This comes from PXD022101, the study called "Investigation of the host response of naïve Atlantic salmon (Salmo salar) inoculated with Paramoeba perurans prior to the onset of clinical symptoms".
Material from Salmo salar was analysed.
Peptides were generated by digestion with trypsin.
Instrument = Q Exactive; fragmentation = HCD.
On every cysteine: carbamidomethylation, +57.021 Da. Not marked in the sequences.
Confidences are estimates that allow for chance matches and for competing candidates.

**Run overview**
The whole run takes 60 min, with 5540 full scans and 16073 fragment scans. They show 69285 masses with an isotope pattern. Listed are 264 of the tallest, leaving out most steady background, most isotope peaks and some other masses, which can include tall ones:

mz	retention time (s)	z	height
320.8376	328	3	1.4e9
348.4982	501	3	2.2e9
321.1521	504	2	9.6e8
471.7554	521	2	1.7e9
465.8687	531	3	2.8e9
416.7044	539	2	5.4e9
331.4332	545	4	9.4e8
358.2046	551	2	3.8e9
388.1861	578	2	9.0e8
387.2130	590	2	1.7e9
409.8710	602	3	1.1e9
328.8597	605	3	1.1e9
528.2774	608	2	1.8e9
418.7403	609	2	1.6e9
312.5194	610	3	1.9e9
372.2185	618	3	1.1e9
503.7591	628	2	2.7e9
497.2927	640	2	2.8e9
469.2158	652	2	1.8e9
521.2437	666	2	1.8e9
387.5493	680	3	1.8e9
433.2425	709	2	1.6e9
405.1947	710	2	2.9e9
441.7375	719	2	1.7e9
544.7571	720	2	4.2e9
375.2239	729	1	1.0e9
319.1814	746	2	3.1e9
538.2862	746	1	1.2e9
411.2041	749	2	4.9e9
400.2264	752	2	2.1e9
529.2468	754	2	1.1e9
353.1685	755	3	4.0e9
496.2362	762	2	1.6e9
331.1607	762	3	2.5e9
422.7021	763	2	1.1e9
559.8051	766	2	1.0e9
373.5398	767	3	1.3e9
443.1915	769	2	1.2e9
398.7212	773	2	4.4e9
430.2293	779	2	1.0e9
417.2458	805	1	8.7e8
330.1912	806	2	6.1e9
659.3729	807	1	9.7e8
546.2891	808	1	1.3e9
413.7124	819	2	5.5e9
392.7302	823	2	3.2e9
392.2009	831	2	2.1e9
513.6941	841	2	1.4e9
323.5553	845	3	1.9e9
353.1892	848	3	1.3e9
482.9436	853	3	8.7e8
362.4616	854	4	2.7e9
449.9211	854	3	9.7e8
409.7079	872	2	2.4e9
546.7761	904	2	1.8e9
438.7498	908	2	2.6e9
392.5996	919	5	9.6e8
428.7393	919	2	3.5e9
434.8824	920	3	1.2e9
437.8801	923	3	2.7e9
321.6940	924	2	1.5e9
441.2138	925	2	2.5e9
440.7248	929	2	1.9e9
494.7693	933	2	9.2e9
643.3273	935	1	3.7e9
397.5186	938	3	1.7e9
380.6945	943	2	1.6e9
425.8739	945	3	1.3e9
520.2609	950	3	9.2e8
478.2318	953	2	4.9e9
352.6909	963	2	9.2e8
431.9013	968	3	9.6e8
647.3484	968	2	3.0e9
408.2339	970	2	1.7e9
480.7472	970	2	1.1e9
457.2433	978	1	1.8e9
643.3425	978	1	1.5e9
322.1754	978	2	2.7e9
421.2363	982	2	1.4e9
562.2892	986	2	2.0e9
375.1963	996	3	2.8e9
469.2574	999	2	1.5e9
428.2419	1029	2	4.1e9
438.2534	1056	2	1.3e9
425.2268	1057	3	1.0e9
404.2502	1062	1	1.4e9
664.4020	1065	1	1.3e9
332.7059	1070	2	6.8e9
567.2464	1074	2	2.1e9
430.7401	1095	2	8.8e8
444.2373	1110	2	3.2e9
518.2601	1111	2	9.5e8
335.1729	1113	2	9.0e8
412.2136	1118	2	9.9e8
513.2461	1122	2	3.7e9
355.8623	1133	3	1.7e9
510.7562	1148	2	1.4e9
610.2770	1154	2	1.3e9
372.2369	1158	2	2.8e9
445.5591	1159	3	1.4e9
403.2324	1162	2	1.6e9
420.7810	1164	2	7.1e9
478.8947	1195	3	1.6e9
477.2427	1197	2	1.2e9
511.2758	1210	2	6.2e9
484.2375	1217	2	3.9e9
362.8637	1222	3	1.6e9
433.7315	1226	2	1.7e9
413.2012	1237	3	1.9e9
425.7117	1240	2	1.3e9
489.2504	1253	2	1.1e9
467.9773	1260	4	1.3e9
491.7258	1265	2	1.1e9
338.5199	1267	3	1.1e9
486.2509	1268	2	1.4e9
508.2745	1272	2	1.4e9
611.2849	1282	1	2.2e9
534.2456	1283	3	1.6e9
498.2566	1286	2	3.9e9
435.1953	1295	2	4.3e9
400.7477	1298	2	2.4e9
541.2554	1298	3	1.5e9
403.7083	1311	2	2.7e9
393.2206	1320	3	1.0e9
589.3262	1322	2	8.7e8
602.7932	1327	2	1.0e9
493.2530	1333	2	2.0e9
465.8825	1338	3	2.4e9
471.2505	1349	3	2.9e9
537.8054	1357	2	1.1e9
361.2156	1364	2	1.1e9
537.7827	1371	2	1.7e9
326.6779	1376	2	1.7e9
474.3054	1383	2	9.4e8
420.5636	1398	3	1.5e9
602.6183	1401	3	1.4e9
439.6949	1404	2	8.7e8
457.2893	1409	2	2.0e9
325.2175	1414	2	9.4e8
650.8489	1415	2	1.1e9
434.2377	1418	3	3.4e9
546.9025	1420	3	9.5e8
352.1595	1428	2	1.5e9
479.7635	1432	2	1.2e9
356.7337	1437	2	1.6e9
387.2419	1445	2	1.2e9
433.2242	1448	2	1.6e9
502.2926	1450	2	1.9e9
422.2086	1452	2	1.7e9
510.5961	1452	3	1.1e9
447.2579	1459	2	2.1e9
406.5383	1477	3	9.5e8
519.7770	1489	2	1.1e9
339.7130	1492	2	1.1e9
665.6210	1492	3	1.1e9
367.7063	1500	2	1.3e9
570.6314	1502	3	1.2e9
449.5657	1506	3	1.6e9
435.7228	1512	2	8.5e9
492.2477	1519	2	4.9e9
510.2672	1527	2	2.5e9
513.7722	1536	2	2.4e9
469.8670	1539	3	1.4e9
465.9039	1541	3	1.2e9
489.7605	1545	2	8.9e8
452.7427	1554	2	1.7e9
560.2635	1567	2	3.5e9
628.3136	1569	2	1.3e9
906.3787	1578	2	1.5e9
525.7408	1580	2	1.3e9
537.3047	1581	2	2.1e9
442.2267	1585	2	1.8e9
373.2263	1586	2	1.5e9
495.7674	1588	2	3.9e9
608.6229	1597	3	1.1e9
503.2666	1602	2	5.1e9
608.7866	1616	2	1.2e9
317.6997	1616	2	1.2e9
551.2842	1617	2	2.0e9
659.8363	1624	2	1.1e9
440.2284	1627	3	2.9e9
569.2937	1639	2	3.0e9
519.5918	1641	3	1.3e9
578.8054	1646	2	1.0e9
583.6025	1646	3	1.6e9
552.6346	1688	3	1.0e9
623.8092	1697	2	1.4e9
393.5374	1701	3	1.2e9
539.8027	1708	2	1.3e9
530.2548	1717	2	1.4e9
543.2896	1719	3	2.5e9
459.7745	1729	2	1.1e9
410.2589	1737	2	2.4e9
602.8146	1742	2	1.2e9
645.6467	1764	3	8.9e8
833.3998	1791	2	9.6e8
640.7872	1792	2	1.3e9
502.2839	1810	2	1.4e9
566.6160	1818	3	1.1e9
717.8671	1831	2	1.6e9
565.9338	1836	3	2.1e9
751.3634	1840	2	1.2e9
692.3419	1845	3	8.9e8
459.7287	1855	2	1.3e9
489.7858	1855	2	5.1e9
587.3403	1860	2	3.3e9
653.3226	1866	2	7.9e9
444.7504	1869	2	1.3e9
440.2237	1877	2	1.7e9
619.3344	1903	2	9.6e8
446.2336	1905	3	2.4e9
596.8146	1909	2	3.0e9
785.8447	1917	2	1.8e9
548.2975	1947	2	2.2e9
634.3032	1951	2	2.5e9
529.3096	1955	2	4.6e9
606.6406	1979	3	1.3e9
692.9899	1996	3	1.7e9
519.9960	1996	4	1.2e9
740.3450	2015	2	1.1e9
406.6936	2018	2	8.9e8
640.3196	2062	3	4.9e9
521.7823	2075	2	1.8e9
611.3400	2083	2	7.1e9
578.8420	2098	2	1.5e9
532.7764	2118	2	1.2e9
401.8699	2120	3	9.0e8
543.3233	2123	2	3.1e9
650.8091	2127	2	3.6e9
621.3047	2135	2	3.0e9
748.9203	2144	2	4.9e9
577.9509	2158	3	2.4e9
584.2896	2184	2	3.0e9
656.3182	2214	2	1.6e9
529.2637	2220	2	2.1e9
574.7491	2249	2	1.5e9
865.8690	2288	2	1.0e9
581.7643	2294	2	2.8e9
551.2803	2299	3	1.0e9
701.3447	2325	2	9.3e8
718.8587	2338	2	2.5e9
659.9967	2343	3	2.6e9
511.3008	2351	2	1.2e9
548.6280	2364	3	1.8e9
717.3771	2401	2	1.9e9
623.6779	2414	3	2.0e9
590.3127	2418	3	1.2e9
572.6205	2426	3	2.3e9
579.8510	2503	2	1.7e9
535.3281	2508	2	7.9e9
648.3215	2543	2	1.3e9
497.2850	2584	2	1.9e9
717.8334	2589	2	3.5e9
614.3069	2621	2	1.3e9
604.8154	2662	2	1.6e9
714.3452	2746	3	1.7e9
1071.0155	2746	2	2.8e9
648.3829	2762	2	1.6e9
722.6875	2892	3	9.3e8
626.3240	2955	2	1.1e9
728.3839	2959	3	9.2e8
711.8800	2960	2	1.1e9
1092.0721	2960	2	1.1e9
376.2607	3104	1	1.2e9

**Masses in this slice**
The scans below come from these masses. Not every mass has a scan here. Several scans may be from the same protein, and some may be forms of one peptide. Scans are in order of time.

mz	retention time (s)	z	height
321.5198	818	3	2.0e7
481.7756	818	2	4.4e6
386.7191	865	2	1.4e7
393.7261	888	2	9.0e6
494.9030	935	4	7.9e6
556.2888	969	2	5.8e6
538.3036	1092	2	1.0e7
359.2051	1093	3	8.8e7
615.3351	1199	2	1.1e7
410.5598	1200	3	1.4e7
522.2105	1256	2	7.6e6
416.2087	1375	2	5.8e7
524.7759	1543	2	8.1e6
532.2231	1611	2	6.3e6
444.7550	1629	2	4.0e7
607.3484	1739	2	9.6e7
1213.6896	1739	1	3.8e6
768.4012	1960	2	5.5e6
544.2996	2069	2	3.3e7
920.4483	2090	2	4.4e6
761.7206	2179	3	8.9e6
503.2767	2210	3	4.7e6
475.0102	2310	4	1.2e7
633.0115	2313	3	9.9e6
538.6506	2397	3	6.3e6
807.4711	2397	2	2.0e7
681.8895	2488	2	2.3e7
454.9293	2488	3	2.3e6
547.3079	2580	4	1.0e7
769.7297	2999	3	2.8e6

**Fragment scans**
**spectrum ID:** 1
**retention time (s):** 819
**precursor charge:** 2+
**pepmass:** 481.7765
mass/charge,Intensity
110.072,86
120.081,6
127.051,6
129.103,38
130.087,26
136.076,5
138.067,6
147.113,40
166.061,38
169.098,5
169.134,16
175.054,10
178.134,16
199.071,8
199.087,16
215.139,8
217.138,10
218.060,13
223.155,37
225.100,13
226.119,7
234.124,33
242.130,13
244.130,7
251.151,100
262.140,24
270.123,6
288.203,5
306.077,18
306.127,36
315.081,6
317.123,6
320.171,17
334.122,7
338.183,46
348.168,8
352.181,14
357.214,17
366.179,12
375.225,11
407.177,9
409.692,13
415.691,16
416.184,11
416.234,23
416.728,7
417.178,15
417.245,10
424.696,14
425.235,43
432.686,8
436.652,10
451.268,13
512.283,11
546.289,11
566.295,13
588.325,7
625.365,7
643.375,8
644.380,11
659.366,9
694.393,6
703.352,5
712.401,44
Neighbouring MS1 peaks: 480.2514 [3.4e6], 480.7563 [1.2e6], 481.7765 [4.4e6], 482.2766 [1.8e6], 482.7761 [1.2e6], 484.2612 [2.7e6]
Candidate peptides:
* LHSLHLDK, probability 0.99
Source protein: Insulin-like growth factor-binding protein complex acid labile subunit (LOC106607361, A0A1S3S5X3)
Fragment ions:
110.07  Imm-H
129.10  y1-H2O
130.09  y1-NH3
147.11  y1
223.16  a2
225.10  HS internal
244.13  y2-H2O
251.15  b2
262.14  y2
320.17  b3-H2O
338.18  b3
357.21  y3-H2O
366.18  HLD internal
375.23  y3
416.23  y7-H2O(2+)
425.24  y7(2+)
451.27  b4
512.28  y4
588.33  b5
625.37  y5
694.39  y6-H2O
712.40  y6

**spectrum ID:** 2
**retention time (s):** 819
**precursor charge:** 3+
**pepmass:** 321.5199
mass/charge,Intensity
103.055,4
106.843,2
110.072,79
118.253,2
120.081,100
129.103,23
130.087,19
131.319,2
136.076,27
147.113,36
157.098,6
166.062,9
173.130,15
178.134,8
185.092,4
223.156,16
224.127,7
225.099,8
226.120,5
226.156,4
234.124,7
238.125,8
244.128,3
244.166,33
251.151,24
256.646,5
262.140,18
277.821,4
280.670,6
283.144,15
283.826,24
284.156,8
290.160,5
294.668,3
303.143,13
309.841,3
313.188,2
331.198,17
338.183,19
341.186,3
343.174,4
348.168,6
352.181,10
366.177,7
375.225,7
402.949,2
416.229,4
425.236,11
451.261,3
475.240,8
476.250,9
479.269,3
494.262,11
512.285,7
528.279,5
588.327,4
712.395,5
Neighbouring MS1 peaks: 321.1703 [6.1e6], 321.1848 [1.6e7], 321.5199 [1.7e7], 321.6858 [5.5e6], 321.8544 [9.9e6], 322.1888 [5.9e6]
The same neutral mass as scan 1, in a different charge state and at about the same time. Shared peaks include scan 1's b3, b5, y1, y2, y3, y4, y6 and y7(2+).
Candidate peptides:
* LHSLHLDK, probability 0.99
Source protein: Insulin-like growth factor-binding protein complex acid labile subunit (LOC106607361, A0A1S3S5X3)
Fragment ions:
110.07  Imm-H
129.10  y1-H2O
130.09  y1-NH3
147.11  y1
223.16  a2
244.13  y2-H2O
251.15  b2
256.65  y4(2+)
262.14  y2
283.83  y7(3+)
294.67  b5(2+)
313.19  y5(2+)
338.18  b3
366.18  HLD internal
375.23  y3
416.23  y7-H2O(2+)
425.24  y7(2+)
475.24  HSLH internal
512.29  y4
588.33  b5
712.40  y6

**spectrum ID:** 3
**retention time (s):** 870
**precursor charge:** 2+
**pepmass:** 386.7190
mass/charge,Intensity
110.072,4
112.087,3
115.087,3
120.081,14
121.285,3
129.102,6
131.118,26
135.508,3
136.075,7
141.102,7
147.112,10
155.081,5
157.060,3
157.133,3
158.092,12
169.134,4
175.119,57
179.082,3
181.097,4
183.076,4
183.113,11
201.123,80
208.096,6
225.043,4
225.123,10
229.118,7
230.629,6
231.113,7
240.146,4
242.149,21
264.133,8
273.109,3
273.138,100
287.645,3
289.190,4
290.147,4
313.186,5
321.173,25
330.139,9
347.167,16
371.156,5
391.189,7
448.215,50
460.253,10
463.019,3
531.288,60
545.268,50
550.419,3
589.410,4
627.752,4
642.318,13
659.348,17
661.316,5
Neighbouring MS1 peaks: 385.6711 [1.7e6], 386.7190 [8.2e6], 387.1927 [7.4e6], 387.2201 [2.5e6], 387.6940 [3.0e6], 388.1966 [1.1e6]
Candidate peptides:
* IQALGDR, probability 0.99
Source protein: Insulin-like growth factor-binding protein complex acid labile subunit (LOC106607361, A0A1S3S5X3)
Fragment ions:
112.09  Imm-R-NH3
158.09  y1-NH3
175.12  y1
225.12  b2-NH3
230.63  y4(2+)
242.15  b2
290.15  y2
313.19  b3
321.17  y6-H2O(2+)
330.14  y3-NH3
347.17  y3
460.25  y4
531.29  y5
642.32  y6-NH3
659.35  y6

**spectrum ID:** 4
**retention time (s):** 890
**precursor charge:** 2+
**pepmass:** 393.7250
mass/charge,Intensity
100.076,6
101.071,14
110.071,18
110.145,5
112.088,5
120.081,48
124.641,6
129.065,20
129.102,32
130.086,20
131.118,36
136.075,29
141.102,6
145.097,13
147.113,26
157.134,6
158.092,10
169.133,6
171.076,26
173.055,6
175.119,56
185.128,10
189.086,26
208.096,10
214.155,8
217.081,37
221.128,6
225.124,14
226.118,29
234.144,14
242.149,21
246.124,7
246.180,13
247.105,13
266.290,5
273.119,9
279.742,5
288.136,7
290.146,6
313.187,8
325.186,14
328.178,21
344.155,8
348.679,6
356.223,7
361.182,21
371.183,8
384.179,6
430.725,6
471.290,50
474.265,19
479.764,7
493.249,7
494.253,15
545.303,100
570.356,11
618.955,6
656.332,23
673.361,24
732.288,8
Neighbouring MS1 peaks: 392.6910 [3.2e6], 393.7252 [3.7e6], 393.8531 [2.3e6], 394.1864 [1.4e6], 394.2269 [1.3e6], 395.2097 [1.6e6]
Candidate peptides:
* IQALADR, probability 0.99
Source protein: a variant or close relative of Insulin-like growth factor-binding protein complex acid labile subunit (LOC106607361, A0A1S3S5X3)
Fragment ions:
101.07  Imm-Q
112.09  Imm-R-NH3
158.09  y1-NH3
175.12  y1
214.16  a2
225.12  b2-NH3
242.15  b2
273.12  y2-NH3
290.15  y2
313.19  b3
328.18  y6-H2O(2+)
344.16  y3-NH3
361.18  y3
474.27  y4
545.30  y5
656.33  y6-NH3
673.36  y6

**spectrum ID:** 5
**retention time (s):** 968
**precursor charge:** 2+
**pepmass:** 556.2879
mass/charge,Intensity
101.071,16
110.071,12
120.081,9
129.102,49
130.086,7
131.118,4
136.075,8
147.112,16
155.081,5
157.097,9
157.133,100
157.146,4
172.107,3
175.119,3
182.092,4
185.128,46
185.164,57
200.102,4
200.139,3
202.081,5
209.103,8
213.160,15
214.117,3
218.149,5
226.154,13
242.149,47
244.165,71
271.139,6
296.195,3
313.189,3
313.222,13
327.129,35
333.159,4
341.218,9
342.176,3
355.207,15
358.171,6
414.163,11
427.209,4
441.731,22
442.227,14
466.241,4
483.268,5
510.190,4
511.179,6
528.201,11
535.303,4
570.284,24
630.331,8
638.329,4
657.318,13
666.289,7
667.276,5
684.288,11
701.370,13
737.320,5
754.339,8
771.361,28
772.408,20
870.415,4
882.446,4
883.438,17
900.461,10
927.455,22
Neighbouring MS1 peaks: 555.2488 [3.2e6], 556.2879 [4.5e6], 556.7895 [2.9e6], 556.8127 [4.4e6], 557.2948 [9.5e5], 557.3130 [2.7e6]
Candidate peptides:
* ALGVNSPNDPK, probability 0.99
Source protein: Proteoglycan 4 isoform X1 (LOC106569000, A0ABM3CTK9)
Fragment ions:
129.10  y1-H2O
130.09  y1-NH3
147.11  y1
157.10  GV internal
157.13  a2
185.13  b2
202.08  NS internal
214.12  VN internal
226.15  y2-H2O
242.15  b3
244.17  y2
271.14  GVN internal
313.22  a4
327.13  PND internal
341.22  b4
358.17  GVNS internal
414.16  SPND internal
427.21  y8-NH3(2+)
570.28  y5
657.32  y6
754.34  y7-NH3
771.36  y7
927.46  y9
Further peaks fit a co-eluting peptide: VIQAAFQHAK [z=2] - b2 213.16, y2 218.15, y3 355.21, y4 483.27, y5 630.33, y6 701.37, y7 772.41, y8 900.46

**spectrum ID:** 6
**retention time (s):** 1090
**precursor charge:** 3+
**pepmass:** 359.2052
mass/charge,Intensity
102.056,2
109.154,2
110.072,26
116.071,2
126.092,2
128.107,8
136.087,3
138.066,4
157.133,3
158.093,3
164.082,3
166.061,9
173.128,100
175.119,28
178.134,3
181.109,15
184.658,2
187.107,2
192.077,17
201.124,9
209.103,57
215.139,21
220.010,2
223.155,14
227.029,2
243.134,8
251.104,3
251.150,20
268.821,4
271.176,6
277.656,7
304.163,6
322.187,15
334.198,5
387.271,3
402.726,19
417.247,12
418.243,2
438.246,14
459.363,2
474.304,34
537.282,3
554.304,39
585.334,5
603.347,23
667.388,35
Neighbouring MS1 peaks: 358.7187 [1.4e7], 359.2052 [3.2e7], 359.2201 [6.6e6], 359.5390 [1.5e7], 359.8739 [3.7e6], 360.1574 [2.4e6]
Candidate peptides:
* SLAHIHLER, probability 0.99
Source protein: Insulin-like growth factor-binding protein complex acid labile subunit (LOC106607361, A0A1S3S5X3)
Fragment ions:
102.06  Imm-E
110.07  Imm-H
158.09  y1-NH3
173.13  a2
175.12  y1
181.11  AH-CO internal
201.12  b2
209.10  AH internal
215.14  LE-CO internal
223.16  HI-CO internal
243.13  LE internal
251.15  HI internal
268.82  y6(3+)
277.66  y4(2+)
304.16  y2
322.19  LAH internal
334.20  y5(2+)
402.73  y6(2+)
417.25  y3
438.25  y7(2+)
537.28  y4-NH3
554.30  y4
667.39  y5

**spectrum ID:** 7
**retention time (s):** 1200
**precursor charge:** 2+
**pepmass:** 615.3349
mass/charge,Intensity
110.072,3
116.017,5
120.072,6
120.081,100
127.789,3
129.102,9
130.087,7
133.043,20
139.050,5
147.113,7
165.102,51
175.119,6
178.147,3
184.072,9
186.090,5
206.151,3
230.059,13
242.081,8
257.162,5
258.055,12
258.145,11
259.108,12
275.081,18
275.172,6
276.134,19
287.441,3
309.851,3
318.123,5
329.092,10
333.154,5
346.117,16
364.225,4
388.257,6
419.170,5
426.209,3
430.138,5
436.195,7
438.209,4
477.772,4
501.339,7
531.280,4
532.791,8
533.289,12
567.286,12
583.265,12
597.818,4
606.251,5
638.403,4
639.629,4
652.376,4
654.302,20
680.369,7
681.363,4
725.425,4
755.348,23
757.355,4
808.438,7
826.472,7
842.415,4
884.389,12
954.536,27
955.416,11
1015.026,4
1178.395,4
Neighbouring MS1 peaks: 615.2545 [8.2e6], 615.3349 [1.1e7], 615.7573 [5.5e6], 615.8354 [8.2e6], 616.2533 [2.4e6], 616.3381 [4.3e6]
Candidate peptides:
* FQGATSHLLQK, probability 0.99
Source protein: Coagulation factor IX (f9a, A0A1S3STQ4)
Fragment ions:
110.07  Imm-H
120.08  Imm-F
129.10  y1-H2O
130.09  y1-NH3
147.11  y1
257.16  y2-H2O
258.15  y2-NH3
259.11  b2-NH3
275.17  y2
276.13  b2
333.15  b3
388.26  y3
477.77  y9(2+)
501.34  y4
532.79  y10-H2O(2+)
533.29  y10-NH3(2+)
638.40  y5
725.43  y6
826.47  y7
842.42  b8
954.54  y9
Further peaks fit a co-eluting peptide: CNAETAFTCR [z=2] - y1 175.12, b2 275.08, b3 346.12, y3 436.20, y4 583.27, y5 654.30, y6 755.35, y7 884.39

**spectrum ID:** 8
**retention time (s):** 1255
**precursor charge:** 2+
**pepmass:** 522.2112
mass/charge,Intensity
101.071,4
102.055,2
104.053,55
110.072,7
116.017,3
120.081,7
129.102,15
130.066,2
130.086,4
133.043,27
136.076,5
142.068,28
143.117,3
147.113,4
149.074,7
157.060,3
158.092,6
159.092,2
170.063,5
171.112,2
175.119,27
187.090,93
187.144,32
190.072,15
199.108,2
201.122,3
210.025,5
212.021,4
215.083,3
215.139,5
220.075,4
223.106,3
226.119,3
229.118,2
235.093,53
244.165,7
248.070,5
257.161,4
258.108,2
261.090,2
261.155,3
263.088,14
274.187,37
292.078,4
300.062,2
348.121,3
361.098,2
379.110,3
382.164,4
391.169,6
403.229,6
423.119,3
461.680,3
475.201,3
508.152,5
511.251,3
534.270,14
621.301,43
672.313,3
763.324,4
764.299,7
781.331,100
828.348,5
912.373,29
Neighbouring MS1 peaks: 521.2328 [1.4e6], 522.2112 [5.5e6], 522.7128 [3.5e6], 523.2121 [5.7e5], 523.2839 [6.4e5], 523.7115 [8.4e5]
Candidate peptides:
* MMCSMEVR, probability 0.99
Source protein: Cathelicidin antimicrobial peptide (CATH-2, Q49TU5)
Fragment ions:
102.06  Imm-E
104.05  Imm-M
133.04  Imm-C(cam)
158.09  y1-NH3
175.12  y1
201.12  EV-CO internal
220.08  CS-CO internal
229.12  EV internal
235.09  a2
248.07  CS internal
257.16  y2-NH3
261.09  ME internal
263.09  b2
274.19  y2
292.08  MC internal
348.12  SME internal
361.10  MCS-H2O internal
379.11  MCS internal
382.16  y6-H2O(2+)
391.17  y6(2+)
403.23  y3
423.12  b3
508.15  CSME internal
534.27  y4
621.30  y5
763.32  y6-H2O
764.30  y6-NH3
781.33  y6
912.37  y7

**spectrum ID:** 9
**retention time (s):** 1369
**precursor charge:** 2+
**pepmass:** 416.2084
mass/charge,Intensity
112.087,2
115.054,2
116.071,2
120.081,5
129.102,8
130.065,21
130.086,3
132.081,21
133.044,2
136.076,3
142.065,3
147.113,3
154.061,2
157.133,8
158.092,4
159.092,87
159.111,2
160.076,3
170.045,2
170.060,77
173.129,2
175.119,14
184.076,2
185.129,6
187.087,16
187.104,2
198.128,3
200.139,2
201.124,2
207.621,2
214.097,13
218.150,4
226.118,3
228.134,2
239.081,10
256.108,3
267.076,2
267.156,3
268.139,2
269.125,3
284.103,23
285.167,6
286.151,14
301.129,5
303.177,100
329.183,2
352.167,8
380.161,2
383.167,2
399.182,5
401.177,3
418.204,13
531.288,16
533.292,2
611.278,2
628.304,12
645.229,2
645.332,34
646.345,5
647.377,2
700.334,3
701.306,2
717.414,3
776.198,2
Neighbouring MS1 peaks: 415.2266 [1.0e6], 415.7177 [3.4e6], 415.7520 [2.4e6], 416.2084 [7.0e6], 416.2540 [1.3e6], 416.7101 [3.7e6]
Candidate peptides:
* WGGQQGAK, probability 0.75
Source protein: Mesoderm induction early response protein 2 isoform X1 (LOC106613796, A0A1S3T5M4), if the peptide is right
Fragment ions:
129.10  y1-H2O
130.09  y1-NH3
147.11  y1
159.09  Imm-W
200.14  y2-H2O
201.12  y2-NH3
218.15  y2
301.13  b3
531.29  y5
628.30  y7-NH3
645.33  y7

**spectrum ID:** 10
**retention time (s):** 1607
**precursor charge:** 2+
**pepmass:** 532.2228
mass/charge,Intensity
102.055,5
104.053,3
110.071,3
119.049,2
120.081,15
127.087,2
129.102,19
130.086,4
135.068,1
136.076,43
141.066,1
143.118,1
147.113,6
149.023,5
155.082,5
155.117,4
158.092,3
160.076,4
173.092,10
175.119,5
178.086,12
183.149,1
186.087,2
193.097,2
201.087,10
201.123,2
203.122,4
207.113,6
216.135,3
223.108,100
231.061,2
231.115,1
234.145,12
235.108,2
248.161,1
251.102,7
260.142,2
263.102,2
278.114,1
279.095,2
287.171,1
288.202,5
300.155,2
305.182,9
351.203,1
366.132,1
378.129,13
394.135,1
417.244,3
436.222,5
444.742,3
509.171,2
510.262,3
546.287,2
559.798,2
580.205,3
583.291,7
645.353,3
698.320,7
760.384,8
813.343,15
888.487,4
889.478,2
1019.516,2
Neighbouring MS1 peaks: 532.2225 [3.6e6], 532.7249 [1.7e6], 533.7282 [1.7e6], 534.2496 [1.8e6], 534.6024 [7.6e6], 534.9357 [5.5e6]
Candidate peptides:
* SYDDFMASK, probability 0.99
Source protein: Olfactomedin-4 (si:ch211-194m7.8, A0A1S3KM81)
Fragment ions:
104.05  Imm-M
120.08  Imm-F
129.10  y1-H2O
130.09  y1-NH3
136.08  Imm-Y
147.11  y1
216.14  y2-H2O
223.11  a2
231.06  DD internal
234.15  y2
235.11  DF-CO internal
251.10  b2
263.10  DF internal
287.17  y3-H2O
305.18  y3
366.13  b3
378.13  DDF internal
436.22  y4
509.17  DDFM internal
583.29  y5
698.32  y6
813.34  y7

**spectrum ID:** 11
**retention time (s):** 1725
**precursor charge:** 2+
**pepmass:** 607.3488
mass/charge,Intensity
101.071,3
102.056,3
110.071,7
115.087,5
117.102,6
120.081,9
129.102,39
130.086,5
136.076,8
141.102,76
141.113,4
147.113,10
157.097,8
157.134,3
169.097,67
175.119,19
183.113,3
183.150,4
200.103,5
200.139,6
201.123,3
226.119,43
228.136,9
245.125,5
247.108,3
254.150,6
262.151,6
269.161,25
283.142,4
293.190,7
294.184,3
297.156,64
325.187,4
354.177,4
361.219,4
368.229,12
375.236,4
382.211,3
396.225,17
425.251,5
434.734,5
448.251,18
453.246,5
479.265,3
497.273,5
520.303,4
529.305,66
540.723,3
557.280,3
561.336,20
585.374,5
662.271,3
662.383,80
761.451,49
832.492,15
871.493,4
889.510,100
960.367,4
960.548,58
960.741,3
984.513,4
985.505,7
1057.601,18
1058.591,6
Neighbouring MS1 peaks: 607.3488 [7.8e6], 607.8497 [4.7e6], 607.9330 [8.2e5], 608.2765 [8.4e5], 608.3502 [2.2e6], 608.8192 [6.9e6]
Candidate peptides:
* GVPAGAVTLSVSR, probability 0.99
Source protein: Transthyretin (ttr, A0A1S3KJI0)
Fragment ions:
129.10  a2
141.10  PA-CO internal
157.10  b2
169.10  PA internal
175.12  y1
183.11  VT-H2O internal
200.10  AGA internal
201.12  VT internal
226.12  PAG internal
228.14  GAV internal
245.13  y2-NH3
254.15  b3
262.15  y2
297.16  PAGA internal
325.19  b4
361.22  y3
382.21  b5
396.23  PAGAV internal
425.25  a6
448.25  y4
453.25  b6
497.27  PAGAVT internal
520.30  y11-H2O(2+)
529.31  y11(2+)
561.34  y5
662.38  y6
761.45  y7
832.49  y8
871.49  y9-H2O
889.51  y9
960.55  y10
1057.60  y11

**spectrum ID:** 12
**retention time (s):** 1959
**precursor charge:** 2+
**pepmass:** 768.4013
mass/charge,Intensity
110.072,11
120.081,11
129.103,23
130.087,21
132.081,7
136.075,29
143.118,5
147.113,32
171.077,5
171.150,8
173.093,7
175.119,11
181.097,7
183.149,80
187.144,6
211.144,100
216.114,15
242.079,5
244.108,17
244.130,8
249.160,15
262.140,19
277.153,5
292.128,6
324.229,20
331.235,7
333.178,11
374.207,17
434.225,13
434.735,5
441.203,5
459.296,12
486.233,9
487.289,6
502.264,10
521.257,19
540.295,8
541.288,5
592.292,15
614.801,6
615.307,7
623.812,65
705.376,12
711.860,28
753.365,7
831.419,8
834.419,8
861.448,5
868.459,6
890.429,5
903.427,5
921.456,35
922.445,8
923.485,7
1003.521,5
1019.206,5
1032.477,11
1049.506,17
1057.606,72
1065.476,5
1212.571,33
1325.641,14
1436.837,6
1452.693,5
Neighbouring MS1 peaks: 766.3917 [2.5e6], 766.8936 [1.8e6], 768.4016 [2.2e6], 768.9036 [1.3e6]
Candidate peptides:
* LPLYQSELASTADK, probability 0.99
Source protein: Secreted phosphoprotein 24 (spp2, Q710A1)
Fragment ions:
129.10  y1-H2O
130.09  y1-NH3
136.08  Imm-Y
147.11  y1
173.09  TA internal
183.15  a2
211.14  b2
244.13  y2-H2O
249.16  LY-CO internal
262.14  y2
277.15  LY internal
292.13  YQ internal
324.23  b3
333.18  y3
374.21  PLY internal
434.23  y4
459.30  a4
487.29  b4
502.26  PLYQ internal
521.26  y5
592.29  y6
705.38  y7
711.86  y13(2+)
831.42  b7
834.42  y8
903.43  y9-H2O
921.46  y9
1032.48  y10-NH3
1049.51  y10
1212.57  y11
1325.64  y12

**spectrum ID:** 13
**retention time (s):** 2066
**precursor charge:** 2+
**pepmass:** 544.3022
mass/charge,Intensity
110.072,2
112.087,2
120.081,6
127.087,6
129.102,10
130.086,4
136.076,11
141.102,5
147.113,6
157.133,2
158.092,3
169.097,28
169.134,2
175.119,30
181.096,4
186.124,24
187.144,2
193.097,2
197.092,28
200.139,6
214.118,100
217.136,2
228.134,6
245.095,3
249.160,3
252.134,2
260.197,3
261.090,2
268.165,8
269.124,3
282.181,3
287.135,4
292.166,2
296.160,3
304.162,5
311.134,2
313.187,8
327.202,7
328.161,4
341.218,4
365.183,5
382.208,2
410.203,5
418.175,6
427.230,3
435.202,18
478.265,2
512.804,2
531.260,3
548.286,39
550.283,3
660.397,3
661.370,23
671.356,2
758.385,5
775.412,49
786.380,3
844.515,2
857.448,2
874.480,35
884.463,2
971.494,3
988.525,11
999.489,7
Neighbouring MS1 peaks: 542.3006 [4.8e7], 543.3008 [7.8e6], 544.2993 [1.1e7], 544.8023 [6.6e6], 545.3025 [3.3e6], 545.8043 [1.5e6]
Candidate peptides:
* VNVNILMER, probability 0.99
Source protein: MHC class I antigen (Sasa-ZBA, D0UGE1)
Fragment ions:
112.09  Imm-R-NH3
158.09  y1-NH3
175.12  y1
186.12  a2
197.09  b2-NH3
200.14  NI-CO internal
214.12  b2
228.13  NI internal
261.09  ME internal
287.14  y2-NH3
296.16  b3-NH3
304.16  y2
313.19  b3
327.20  VNI internal
328.16  NVN internal
341.22  NIL internal
410.20  b4-NH3
418.18  y3-NH3
427.23  b4
435.20  y3
531.26  y4-NH3
548.29  y4
661.37  y5
758.39  y6-NH3
775.41  y6
857.45  y7-NH3
874.48  y7
971.49  y8-NH3
988.53  y8

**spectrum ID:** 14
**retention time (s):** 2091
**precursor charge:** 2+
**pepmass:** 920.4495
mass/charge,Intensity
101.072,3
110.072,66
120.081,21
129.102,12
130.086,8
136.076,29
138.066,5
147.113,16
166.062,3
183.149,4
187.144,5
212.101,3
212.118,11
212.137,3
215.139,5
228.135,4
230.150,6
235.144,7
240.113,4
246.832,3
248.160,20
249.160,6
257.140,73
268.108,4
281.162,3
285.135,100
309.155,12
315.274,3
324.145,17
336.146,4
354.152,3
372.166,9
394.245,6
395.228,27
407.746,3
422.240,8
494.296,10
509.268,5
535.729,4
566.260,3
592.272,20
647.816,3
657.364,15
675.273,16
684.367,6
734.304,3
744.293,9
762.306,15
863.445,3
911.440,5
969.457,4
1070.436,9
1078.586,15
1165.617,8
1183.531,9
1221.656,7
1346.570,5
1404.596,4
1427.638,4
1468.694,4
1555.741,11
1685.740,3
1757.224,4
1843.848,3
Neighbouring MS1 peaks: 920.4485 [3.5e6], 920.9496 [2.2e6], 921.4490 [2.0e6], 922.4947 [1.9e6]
Candidate peptides:
* HFSSTDSPPNIYVFTK, probability 0.99
Source protein: MHC class I antigen (Sasa-ZBA, D0UGE1)
Fragment ions:
110.07  Imm-H
120.08  Imm-F
129.10  y1-H2O
130.09  y1-NH3
136.08  Imm-Y
147.11  y1
212.10  PN internal
228.14  NI internal
230.15  y2-H2O
248.16  y2
257.14  a2
285.14  b2
309.16  PPN internal
354.15  b3-H2O
372.17  b3
395.23  y3
422.24  PPNI internal
494.30  y4
535.73  b10(2+)
592.27  b11(2+)
657.36  y5
675.27  b6
684.37  PPNIYV internal
734.30  a7
744.29  b7-H2O
762.31  b7
911.44  prec-H2O(2+)
1070.44  b10
1078.59  y9
1165.62  y10
1183.53  b11
1427.64  b13-H2O
1555.74  y14

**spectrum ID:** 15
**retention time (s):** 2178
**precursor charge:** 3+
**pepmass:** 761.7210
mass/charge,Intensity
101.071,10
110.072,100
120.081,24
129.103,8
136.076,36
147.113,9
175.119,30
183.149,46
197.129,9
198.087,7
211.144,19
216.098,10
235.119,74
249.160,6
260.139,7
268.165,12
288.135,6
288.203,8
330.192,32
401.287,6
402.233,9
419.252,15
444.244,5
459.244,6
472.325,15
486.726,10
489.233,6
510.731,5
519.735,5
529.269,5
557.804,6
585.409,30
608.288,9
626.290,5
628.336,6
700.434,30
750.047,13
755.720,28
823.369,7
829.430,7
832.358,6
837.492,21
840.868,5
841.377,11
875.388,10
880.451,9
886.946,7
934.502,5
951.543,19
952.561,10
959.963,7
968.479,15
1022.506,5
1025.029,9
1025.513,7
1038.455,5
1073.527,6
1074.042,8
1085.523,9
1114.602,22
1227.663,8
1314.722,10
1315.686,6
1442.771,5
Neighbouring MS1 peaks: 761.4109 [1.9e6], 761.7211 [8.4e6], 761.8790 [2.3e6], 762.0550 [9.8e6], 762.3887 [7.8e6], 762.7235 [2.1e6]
Candidate peptides:
* HPLYDSQQSLYNHDIALLR, probability 0.99
Source protein: Coagulation factor IX (f9a, A0A1S3STQ4)
Fragment ions:
101.07  Imm-Q
110.07  Imm-H
136.08  Imm-Y
175.12  y1
183.15  PL-CO internal
198.09  SQ-H2O internal
211.14  PL internal
216.10  SQ internal
235.12  b2
288.20  y2
330.19  b3-H2O
401.29  y3
419.25  y7(2+)
472.33  y4
489.23  PLYD internal
519.74  b9-H2O(2+)
557.80  y9(2+)
585.41  y5
608.29  b5-H2O
626.29  b5
700.43  y6
755.72  prec-H2O(3+)
823.37  b7-H2O
829.43  y14(2+)
837.49  y7
840.87  b14-H2O(2+)
841.38  b7
886.95  y15(2+)
934.50  y8-NH3
951.54  y8
959.96  y16-NH3(2+)
968.48  y16(2+)
1025.03  y17(2+)
1038.46  b9-H2O
1114.60  y9
1314.72  y11
1442.77  y12

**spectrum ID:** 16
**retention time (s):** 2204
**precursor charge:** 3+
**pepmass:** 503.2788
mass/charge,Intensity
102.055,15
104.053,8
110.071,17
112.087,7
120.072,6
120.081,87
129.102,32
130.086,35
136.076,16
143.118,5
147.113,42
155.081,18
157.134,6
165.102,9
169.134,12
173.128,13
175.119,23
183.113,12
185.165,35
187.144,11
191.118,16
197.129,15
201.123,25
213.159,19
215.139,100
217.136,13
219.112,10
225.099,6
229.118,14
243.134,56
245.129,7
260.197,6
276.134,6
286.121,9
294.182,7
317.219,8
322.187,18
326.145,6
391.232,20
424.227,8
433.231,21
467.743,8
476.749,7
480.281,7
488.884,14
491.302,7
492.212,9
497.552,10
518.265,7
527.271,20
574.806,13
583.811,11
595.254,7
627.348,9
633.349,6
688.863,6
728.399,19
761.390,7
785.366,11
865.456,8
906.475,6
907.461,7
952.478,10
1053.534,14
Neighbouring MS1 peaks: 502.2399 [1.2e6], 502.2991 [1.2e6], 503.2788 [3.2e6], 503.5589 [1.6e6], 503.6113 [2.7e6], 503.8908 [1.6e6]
Candidate peptides:
* LEVLTSHTFYGLK, probability 0.99
Source protein: Insulin-like growth factor-binding protein complex acid labile subunit (LOC106607361, A0A1S3S5X3)
Fragment ions:
102.06  Imm-E
110.07  Imm-H
120.08  Imm-F
129.10  y1-H2O
130.09  y1-NH3
136.08  Imm-Y
147.11  y1
185.17  VL-CO internal
201.12  EV-CO internal
213.16  VL internal
215.14  a2
225.10  SH internal
229.12  EV internal
243.13  b2
260.20  y2
317.22  y3
326.15  TSH internal
424.23  y7-H2O(2+)
433.23  y7(2+)
467.74  y8-H2O(2+)
476.75  y8(2+)
480.28  y4
518.27  y9-H2O(2+)
527.27  y9(2+)
574.81  y10-H2O(2+)
583.81  y10(2+)
627.35  y5
633.35  y11(2+)
688.86  y12-H2O(2+)
728.40  y6
865.46  y7
1053.53  y9

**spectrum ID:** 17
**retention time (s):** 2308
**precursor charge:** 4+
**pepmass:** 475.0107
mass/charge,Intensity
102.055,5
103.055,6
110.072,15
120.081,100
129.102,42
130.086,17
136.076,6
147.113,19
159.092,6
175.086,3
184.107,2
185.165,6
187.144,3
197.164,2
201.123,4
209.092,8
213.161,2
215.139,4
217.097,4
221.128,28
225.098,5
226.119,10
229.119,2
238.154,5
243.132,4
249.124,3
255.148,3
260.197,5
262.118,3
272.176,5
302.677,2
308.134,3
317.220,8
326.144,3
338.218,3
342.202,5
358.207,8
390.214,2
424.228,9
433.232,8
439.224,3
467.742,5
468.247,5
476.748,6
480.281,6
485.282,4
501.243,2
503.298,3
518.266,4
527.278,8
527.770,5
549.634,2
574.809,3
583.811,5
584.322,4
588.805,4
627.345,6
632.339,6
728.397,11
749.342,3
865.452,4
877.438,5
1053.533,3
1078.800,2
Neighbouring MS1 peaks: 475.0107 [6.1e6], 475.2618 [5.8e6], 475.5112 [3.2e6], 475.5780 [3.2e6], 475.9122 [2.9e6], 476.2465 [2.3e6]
Compared with scan 16, the neutral mass is about 389.20 Da heavier. Recurring here: scan 16's y5, y6, y7, y7(2+), y8(2+), y9, y9(2+) and y10(2+). Shifted by that mass: that scan's b2 to 632.34 (b5 here).
Candidate peptides:
* FNKLEVLTSHTFYGLK, probability 0.99
Source protein: Insulin-like growth factor-binding protein complex acid labile subunit (LOC106607361, A0A1S3S5X3)
Fragment ions:
102.06  Imm-E
110.07  Imm-H
120.08  Imm-F
129.10  y1-H2O
130.09  y1-NH3
136.08  Imm-Y
147.11  y1
185.17  VL-CO internal
187.14  LT-CO internal
201.12  EV-CO internal
213.16  VL internal
215.14  LT internal
221.13  TF-CO internal
225.10  SH internal
229.12  EV internal
243.13  LE internal
249.12  TF internal
260.20  y2
262.12  b2
308.13  TSH-H2O internal
317.22  y3
326.14  TSH internal
342.20  LEV internal
390.21  b3
424.23  b11(3+)
433.23  y7(2+)
467.74  y8-H2O(2+)
468.25  y8-H2O(2+) M+1
476.75  y8(2+)
480.28  y4
485.28  b4-H2O
503.30  b4
518.27  y9-H2O(2+)
527.28  y9(2+)
574.81  y10-H2O(2+)
583.81  y10(2+)
627.35  y5
632.34  b5
728.40  y6
865.45  y7
1053.53  y9

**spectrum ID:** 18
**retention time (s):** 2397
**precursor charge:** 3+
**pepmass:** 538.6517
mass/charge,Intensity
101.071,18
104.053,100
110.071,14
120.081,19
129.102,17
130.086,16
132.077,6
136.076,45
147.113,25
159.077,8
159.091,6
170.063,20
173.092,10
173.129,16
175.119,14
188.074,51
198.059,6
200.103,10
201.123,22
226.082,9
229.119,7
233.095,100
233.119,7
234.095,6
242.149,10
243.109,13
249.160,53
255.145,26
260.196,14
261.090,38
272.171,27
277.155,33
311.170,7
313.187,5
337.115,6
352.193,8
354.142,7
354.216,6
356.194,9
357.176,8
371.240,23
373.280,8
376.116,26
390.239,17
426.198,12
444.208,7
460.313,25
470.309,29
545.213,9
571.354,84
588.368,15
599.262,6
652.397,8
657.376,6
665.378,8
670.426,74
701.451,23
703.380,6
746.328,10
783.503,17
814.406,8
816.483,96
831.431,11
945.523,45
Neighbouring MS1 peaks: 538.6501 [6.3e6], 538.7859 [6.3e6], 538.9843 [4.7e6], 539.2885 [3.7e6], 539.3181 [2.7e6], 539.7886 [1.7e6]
Candidate peptides:
* LYLAQNQIVTVVPR, probability 0.99
Source protein: Insulin-like growth factor-binding protein complex acid labile subunit (LOC106607361, A0A1S3S5X3)
Fragment ions:
101.07  Imm-Q
136.08  Imm-Y
175.12  y1
249.16  a2
255.15  y2-NH3
272.17  y2
277.16  b2
313.19  LAQ internal
354.22  y3-NH3
356.19  NQI internal
371.24  y3
390.24  b3
470.31  y4
571.35  y5
670.43  y6
703.38  b6
783.50  y7
814.41  b7-NH3
831.43  b7
Further peaks fit a co-eluting peptide: MEDLQSLLK [z=2] - y1 147.11, y2 260.20, b2 261.09, y3 373.28, b3 376.12, y4 460.31, y5 588.37, y6 701.45, y7 816.48, y8 945.52

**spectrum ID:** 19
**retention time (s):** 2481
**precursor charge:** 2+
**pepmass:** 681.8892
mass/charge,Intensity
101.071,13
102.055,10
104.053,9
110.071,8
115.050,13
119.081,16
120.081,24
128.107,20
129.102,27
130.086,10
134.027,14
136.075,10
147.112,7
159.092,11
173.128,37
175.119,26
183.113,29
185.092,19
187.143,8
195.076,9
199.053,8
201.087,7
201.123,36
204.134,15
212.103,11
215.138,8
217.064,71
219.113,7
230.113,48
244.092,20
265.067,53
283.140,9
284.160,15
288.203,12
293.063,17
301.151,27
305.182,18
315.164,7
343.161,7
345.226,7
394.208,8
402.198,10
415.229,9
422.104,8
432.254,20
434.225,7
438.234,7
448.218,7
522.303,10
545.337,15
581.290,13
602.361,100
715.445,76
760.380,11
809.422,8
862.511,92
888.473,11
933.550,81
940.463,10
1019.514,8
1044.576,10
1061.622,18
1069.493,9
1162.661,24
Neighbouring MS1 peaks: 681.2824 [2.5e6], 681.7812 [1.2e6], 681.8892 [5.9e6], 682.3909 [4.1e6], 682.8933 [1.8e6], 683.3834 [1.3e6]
Candidate peptides:
* VTTQAFIGLSGLR, probability 0.99
Source protein: Insulin-like growth factor-binding protein complex acid labile subunit (LOC106607361, A0A1S3S5X3)
Fragment ions:
101.07  Imm-Q
120.08  Imm-F
173.13  a2
175.12  y1
183.11  b2-H2O
201.12  b2
212.10  TQ-H2O internal
219.11  AF internal
230.11  TQ internal
283.14  TQA-H2O internal
284.16  b3-H2O
288.20  y2
301.15  TQA internal
315.16  GLSG internal
345.23  y3
402.20  TTQA internal
415.23  y4-NH3
432.25  y4
448.22  TQAF internal
522.30  y10-H2O(2+)
545.34  y5
602.36  y6
715.45  y7
862.51  y8
933.55  y9
1044.58  y10-NH3
1061.62  y10
1162.66  y11

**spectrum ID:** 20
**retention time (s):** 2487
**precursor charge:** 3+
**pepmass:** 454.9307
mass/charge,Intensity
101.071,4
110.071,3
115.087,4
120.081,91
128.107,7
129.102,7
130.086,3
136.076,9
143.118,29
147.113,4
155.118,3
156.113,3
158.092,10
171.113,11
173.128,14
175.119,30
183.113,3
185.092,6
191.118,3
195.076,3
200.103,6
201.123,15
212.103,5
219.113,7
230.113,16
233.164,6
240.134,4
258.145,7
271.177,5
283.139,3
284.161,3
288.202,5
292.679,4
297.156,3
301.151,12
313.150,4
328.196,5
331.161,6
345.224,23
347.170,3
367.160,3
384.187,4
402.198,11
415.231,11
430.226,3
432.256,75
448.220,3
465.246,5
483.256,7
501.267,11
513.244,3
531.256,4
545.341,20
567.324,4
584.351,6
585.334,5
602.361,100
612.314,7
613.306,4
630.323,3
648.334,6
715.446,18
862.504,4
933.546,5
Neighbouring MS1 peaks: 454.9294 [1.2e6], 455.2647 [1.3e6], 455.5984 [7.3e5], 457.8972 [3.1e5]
Same neutral mass as scan 19, at another charge and at about the same time. Recurring here: that scan's y1, y2, y3, y4, y5, y6, y7 and y9.
Candidate peptides:
* VTTQAFIGLSGLR, probability 0.99
Source protein: Insulin-like growth factor-binding protein complex acid labile subunit (LOC106607361, A0A1S3S5X3)
Fragment ions:
101.07  Imm-Q
120.08  Imm-F
143.12  IG-CO internal
158.09  y1-NH3
171.11  IG internal
173.13  a2
175.12  y1
183.11  b2-H2O
191.12  AF-CO internal
200.10  QA internal
201.12  b2
212.10  TQ-H2O internal
219.11  AF internal
230.11  TQ internal
240.13  GLS-H2O internal
258.15  GLS internal
271.18  y2-NH3
283.14  TQA-H2O internal
284.16  b3-H2O
288.20  y2
292.68  y6-H2O(2+)
301.15  TQA internal
313.15  TTQ-H2O internal
328.20  y3-NH3
331.16  TTQ internal
345.22  y3
347.17  QAF internal
402.20  TTQA internal
415.23  y4-NH3
430.23  b4
432.26  y4
448.22  TQAF internal
483.26  b5-H2O
501.27  b5
545.34  y5
584.35  y6-H2O
585.33  y6-NH3
602.36  y6
630.32  b6-H2O
648.33  b6
715.45  y7
933.55  y9

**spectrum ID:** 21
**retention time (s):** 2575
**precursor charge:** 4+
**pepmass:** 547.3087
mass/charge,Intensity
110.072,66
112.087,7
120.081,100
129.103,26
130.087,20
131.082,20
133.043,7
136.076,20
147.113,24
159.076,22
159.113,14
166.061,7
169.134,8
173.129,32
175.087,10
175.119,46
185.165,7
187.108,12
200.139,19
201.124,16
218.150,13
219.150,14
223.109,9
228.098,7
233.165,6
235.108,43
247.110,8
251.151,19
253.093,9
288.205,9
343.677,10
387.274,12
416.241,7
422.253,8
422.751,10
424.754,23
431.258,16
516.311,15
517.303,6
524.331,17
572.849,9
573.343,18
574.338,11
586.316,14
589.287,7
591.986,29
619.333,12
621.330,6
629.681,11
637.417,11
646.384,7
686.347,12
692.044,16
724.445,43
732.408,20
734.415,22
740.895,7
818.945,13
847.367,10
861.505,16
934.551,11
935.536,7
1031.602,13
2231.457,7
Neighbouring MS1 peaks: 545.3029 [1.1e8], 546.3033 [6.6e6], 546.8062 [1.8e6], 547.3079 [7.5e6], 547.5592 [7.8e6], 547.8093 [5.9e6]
Candidate peptides:
* LSVLHDETFLGLHSLHVLR, probability 0.99
Source protein: Insulin-like growth factor-binding protein complex acid labile subunit (LOC106607361, A0A1S3S5X3)
Fragment ions:
110.07  Imm-H
112.09  Imm-R-NH3
120.08  Imm-F
159.11  SV-CO internal
173.13  a2
175.12  y1
187.11  SV internal
201.12  b2
251.15  LH internal
253.09  HD internal
288.21  y2
387.27  y3
422.25  y7-H2O(2+)
431.26  y7(2+)
516.31  y9(2+)
524.33  y4
572.85  y10(2+)
591.99  y15(3+)
629.68  y16(3+)
637.42  y5
646.38  y11(2+)
724.45  y6
818.95  y14(2+)
861.51  y7
1031.60  y9

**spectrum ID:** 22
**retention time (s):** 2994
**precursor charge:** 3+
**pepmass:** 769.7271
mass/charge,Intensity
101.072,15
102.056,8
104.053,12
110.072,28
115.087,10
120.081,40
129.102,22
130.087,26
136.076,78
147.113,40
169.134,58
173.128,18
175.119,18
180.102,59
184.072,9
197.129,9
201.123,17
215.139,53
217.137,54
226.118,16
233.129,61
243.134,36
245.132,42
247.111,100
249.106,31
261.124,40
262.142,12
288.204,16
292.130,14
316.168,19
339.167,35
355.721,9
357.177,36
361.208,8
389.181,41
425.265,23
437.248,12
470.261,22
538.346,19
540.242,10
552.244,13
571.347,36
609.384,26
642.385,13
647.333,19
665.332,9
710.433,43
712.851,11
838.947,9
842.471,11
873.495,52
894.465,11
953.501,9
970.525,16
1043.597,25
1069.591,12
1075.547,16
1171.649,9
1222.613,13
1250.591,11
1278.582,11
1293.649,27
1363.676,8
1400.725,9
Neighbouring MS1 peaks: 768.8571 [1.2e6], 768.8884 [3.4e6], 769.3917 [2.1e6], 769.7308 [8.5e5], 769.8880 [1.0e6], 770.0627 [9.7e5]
Candidate peptides:
* LEPYQYLNDQGLYTALHLR, probability 0.99
Source protein: Olfactomedin-4 (si:ch211-194m7.8, A0A1S3KM81)
Fragment ions:
101.07  Imm-Q
102.06  Imm-E
110.07  Imm-H
136.08  Imm-Y
175.12  y1
215.14  a2
243.13  b2
288.20  y2
355.72  y6(2+)
389.18  PYQ internal
425.27  y3
437.25  y7(2+)
538.35  y4
552.24  PYQY internal
609.38  y5
665.33  PYQYL internal
710.43  y6
838.95  y14(2+)
873.50  y7
894.47  y15-NH3(2+)
1043.60  y9
1171.65  y10
1400.73  y12

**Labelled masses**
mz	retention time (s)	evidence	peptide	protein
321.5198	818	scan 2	LHSLHLDK	Insulin-like growth factor-binding protein complex acid labile subunit (A0A1S3S5X3)
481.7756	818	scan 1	LHSLHLDK	Insulin-like growth factor-binding protein complex acid labile subunit (A0A1S3S5X3)
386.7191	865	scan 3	IQALGDR	Insulin-like growth factor-binding protein complex acid labile subunit (A0A1S3S5X3)
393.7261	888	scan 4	IQALADR	a variant or close relative of Insulin-like growth factor-binding protein complex acid labile subunit (A0A1S3S5X3)
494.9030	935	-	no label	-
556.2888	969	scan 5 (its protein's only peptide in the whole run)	ALGVNSPNDPK	Proteoglycan 4 isoform X1 (A0ABM3CTK9) (rests on one peptide)
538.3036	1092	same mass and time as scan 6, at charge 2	SLAHIHLER	Insulin-like growth factor-binding protein complex acid labile subunit (A0A1S3S5X3)
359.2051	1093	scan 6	SLAHIHLER	Insulin-like growth factor-binding protein complex acid labile subunit (A0A1S3S5X3)
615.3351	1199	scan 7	FQGATSHLLQK	f9a
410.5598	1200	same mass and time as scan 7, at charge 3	FQGATSHLLQK	f9a
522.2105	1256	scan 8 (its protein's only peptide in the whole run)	MMCSMEVR	CATH-2 (rests on one peptide)
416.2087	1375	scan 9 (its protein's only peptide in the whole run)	WGGQQGAK (uncertain)	Mesoderm induction early response protein 2 isoform X1 (A0A1S3T5M4), if the peptide is right (rests on one peptide)
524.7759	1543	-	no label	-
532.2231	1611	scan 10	SYDDFMASK	si:ch211-194m7.8
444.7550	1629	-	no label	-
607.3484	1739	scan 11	GVPAGAVTLSVSR	ttr
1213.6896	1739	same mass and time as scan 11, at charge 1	GVPAGAVTLSVSR	ttr
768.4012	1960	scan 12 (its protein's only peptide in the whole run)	LPLYQSELASTADK	spp2 (rests on one peptide)
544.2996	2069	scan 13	VNVNILMER	Sasa-ZBA
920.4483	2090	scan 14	HFSSTDSPPNIYVFTK	Sasa-ZBA
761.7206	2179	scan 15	HPLYDSQQSLYNHDIALLR	f9a
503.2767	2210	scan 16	LEVLTSHTFYGLK	Insulin-like growth factor-binding protein complex acid labile subunit (A0A1S3S5X3)
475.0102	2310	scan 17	FNKLEVLTSHTFYGLK	Insulin-like growth factor-binding protein complex acid labile subunit (A0A1S3S5X3)
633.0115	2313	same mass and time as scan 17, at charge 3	FNKLEVLTSHTFYGLK	Insulin-like growth factor-binding protein complex acid labile subunit (A0A1S3S5X3)
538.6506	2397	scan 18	LYLAQNQIVTVVPR	Insulin-like growth factor-binding protein complex acid labile subunit (A0A1S3S5X3)
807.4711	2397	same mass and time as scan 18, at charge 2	LYLAQNQIVTVVPR	Insulin-like growth factor-binding protein complex acid labile subunit (A0A1S3S5X3)
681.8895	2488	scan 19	VTTQAFIGLSGLR	Insulin-like growth factor-binding protein complex acid labile subunit (A0A1S3S5X3)
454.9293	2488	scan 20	VTTQAFIGLSGLR	Insulin-like growth factor-binding protein complex acid labile subunit (A0A1S3S5X3)
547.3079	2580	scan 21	LSVLHDETFLGLHSLHVLR	Insulin-like growth factor-binding protein complex acid labile subunit (A0A1S3S5X3)
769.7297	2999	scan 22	LEPYQYLNDQGLYTALHLR	si:ch211-194m7.8

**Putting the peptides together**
- Scans 1, 2, 3, 4, 6, 16, 17, 18, 19, 20 and 21: 9 peptides of Insulin-like growth factor-binding protein complex acid labile subunit (LOC106607361, A0A1S3S5X3) or of its close relatives.
- Scans 7 and 15: 2 peptides of Coagulation factor IX (f9a, A0A1S3STQ4). These scans cover residues 326-344 and 386-396 of its 496 residues.
- Scans 10 and 22: 2 peptides of Olfactomedin-4 (si:ch211-194m7.8, A0A1S3KM81). These scans cover residues 86-104 and 251-259 of its 458 residues.
- Scans 13 and 14: 2 peptides of MHC class I antigen (Sasa-ZBA, D0UGE1). These scans cover residues 98-106 and 205-220 of its 346 residues.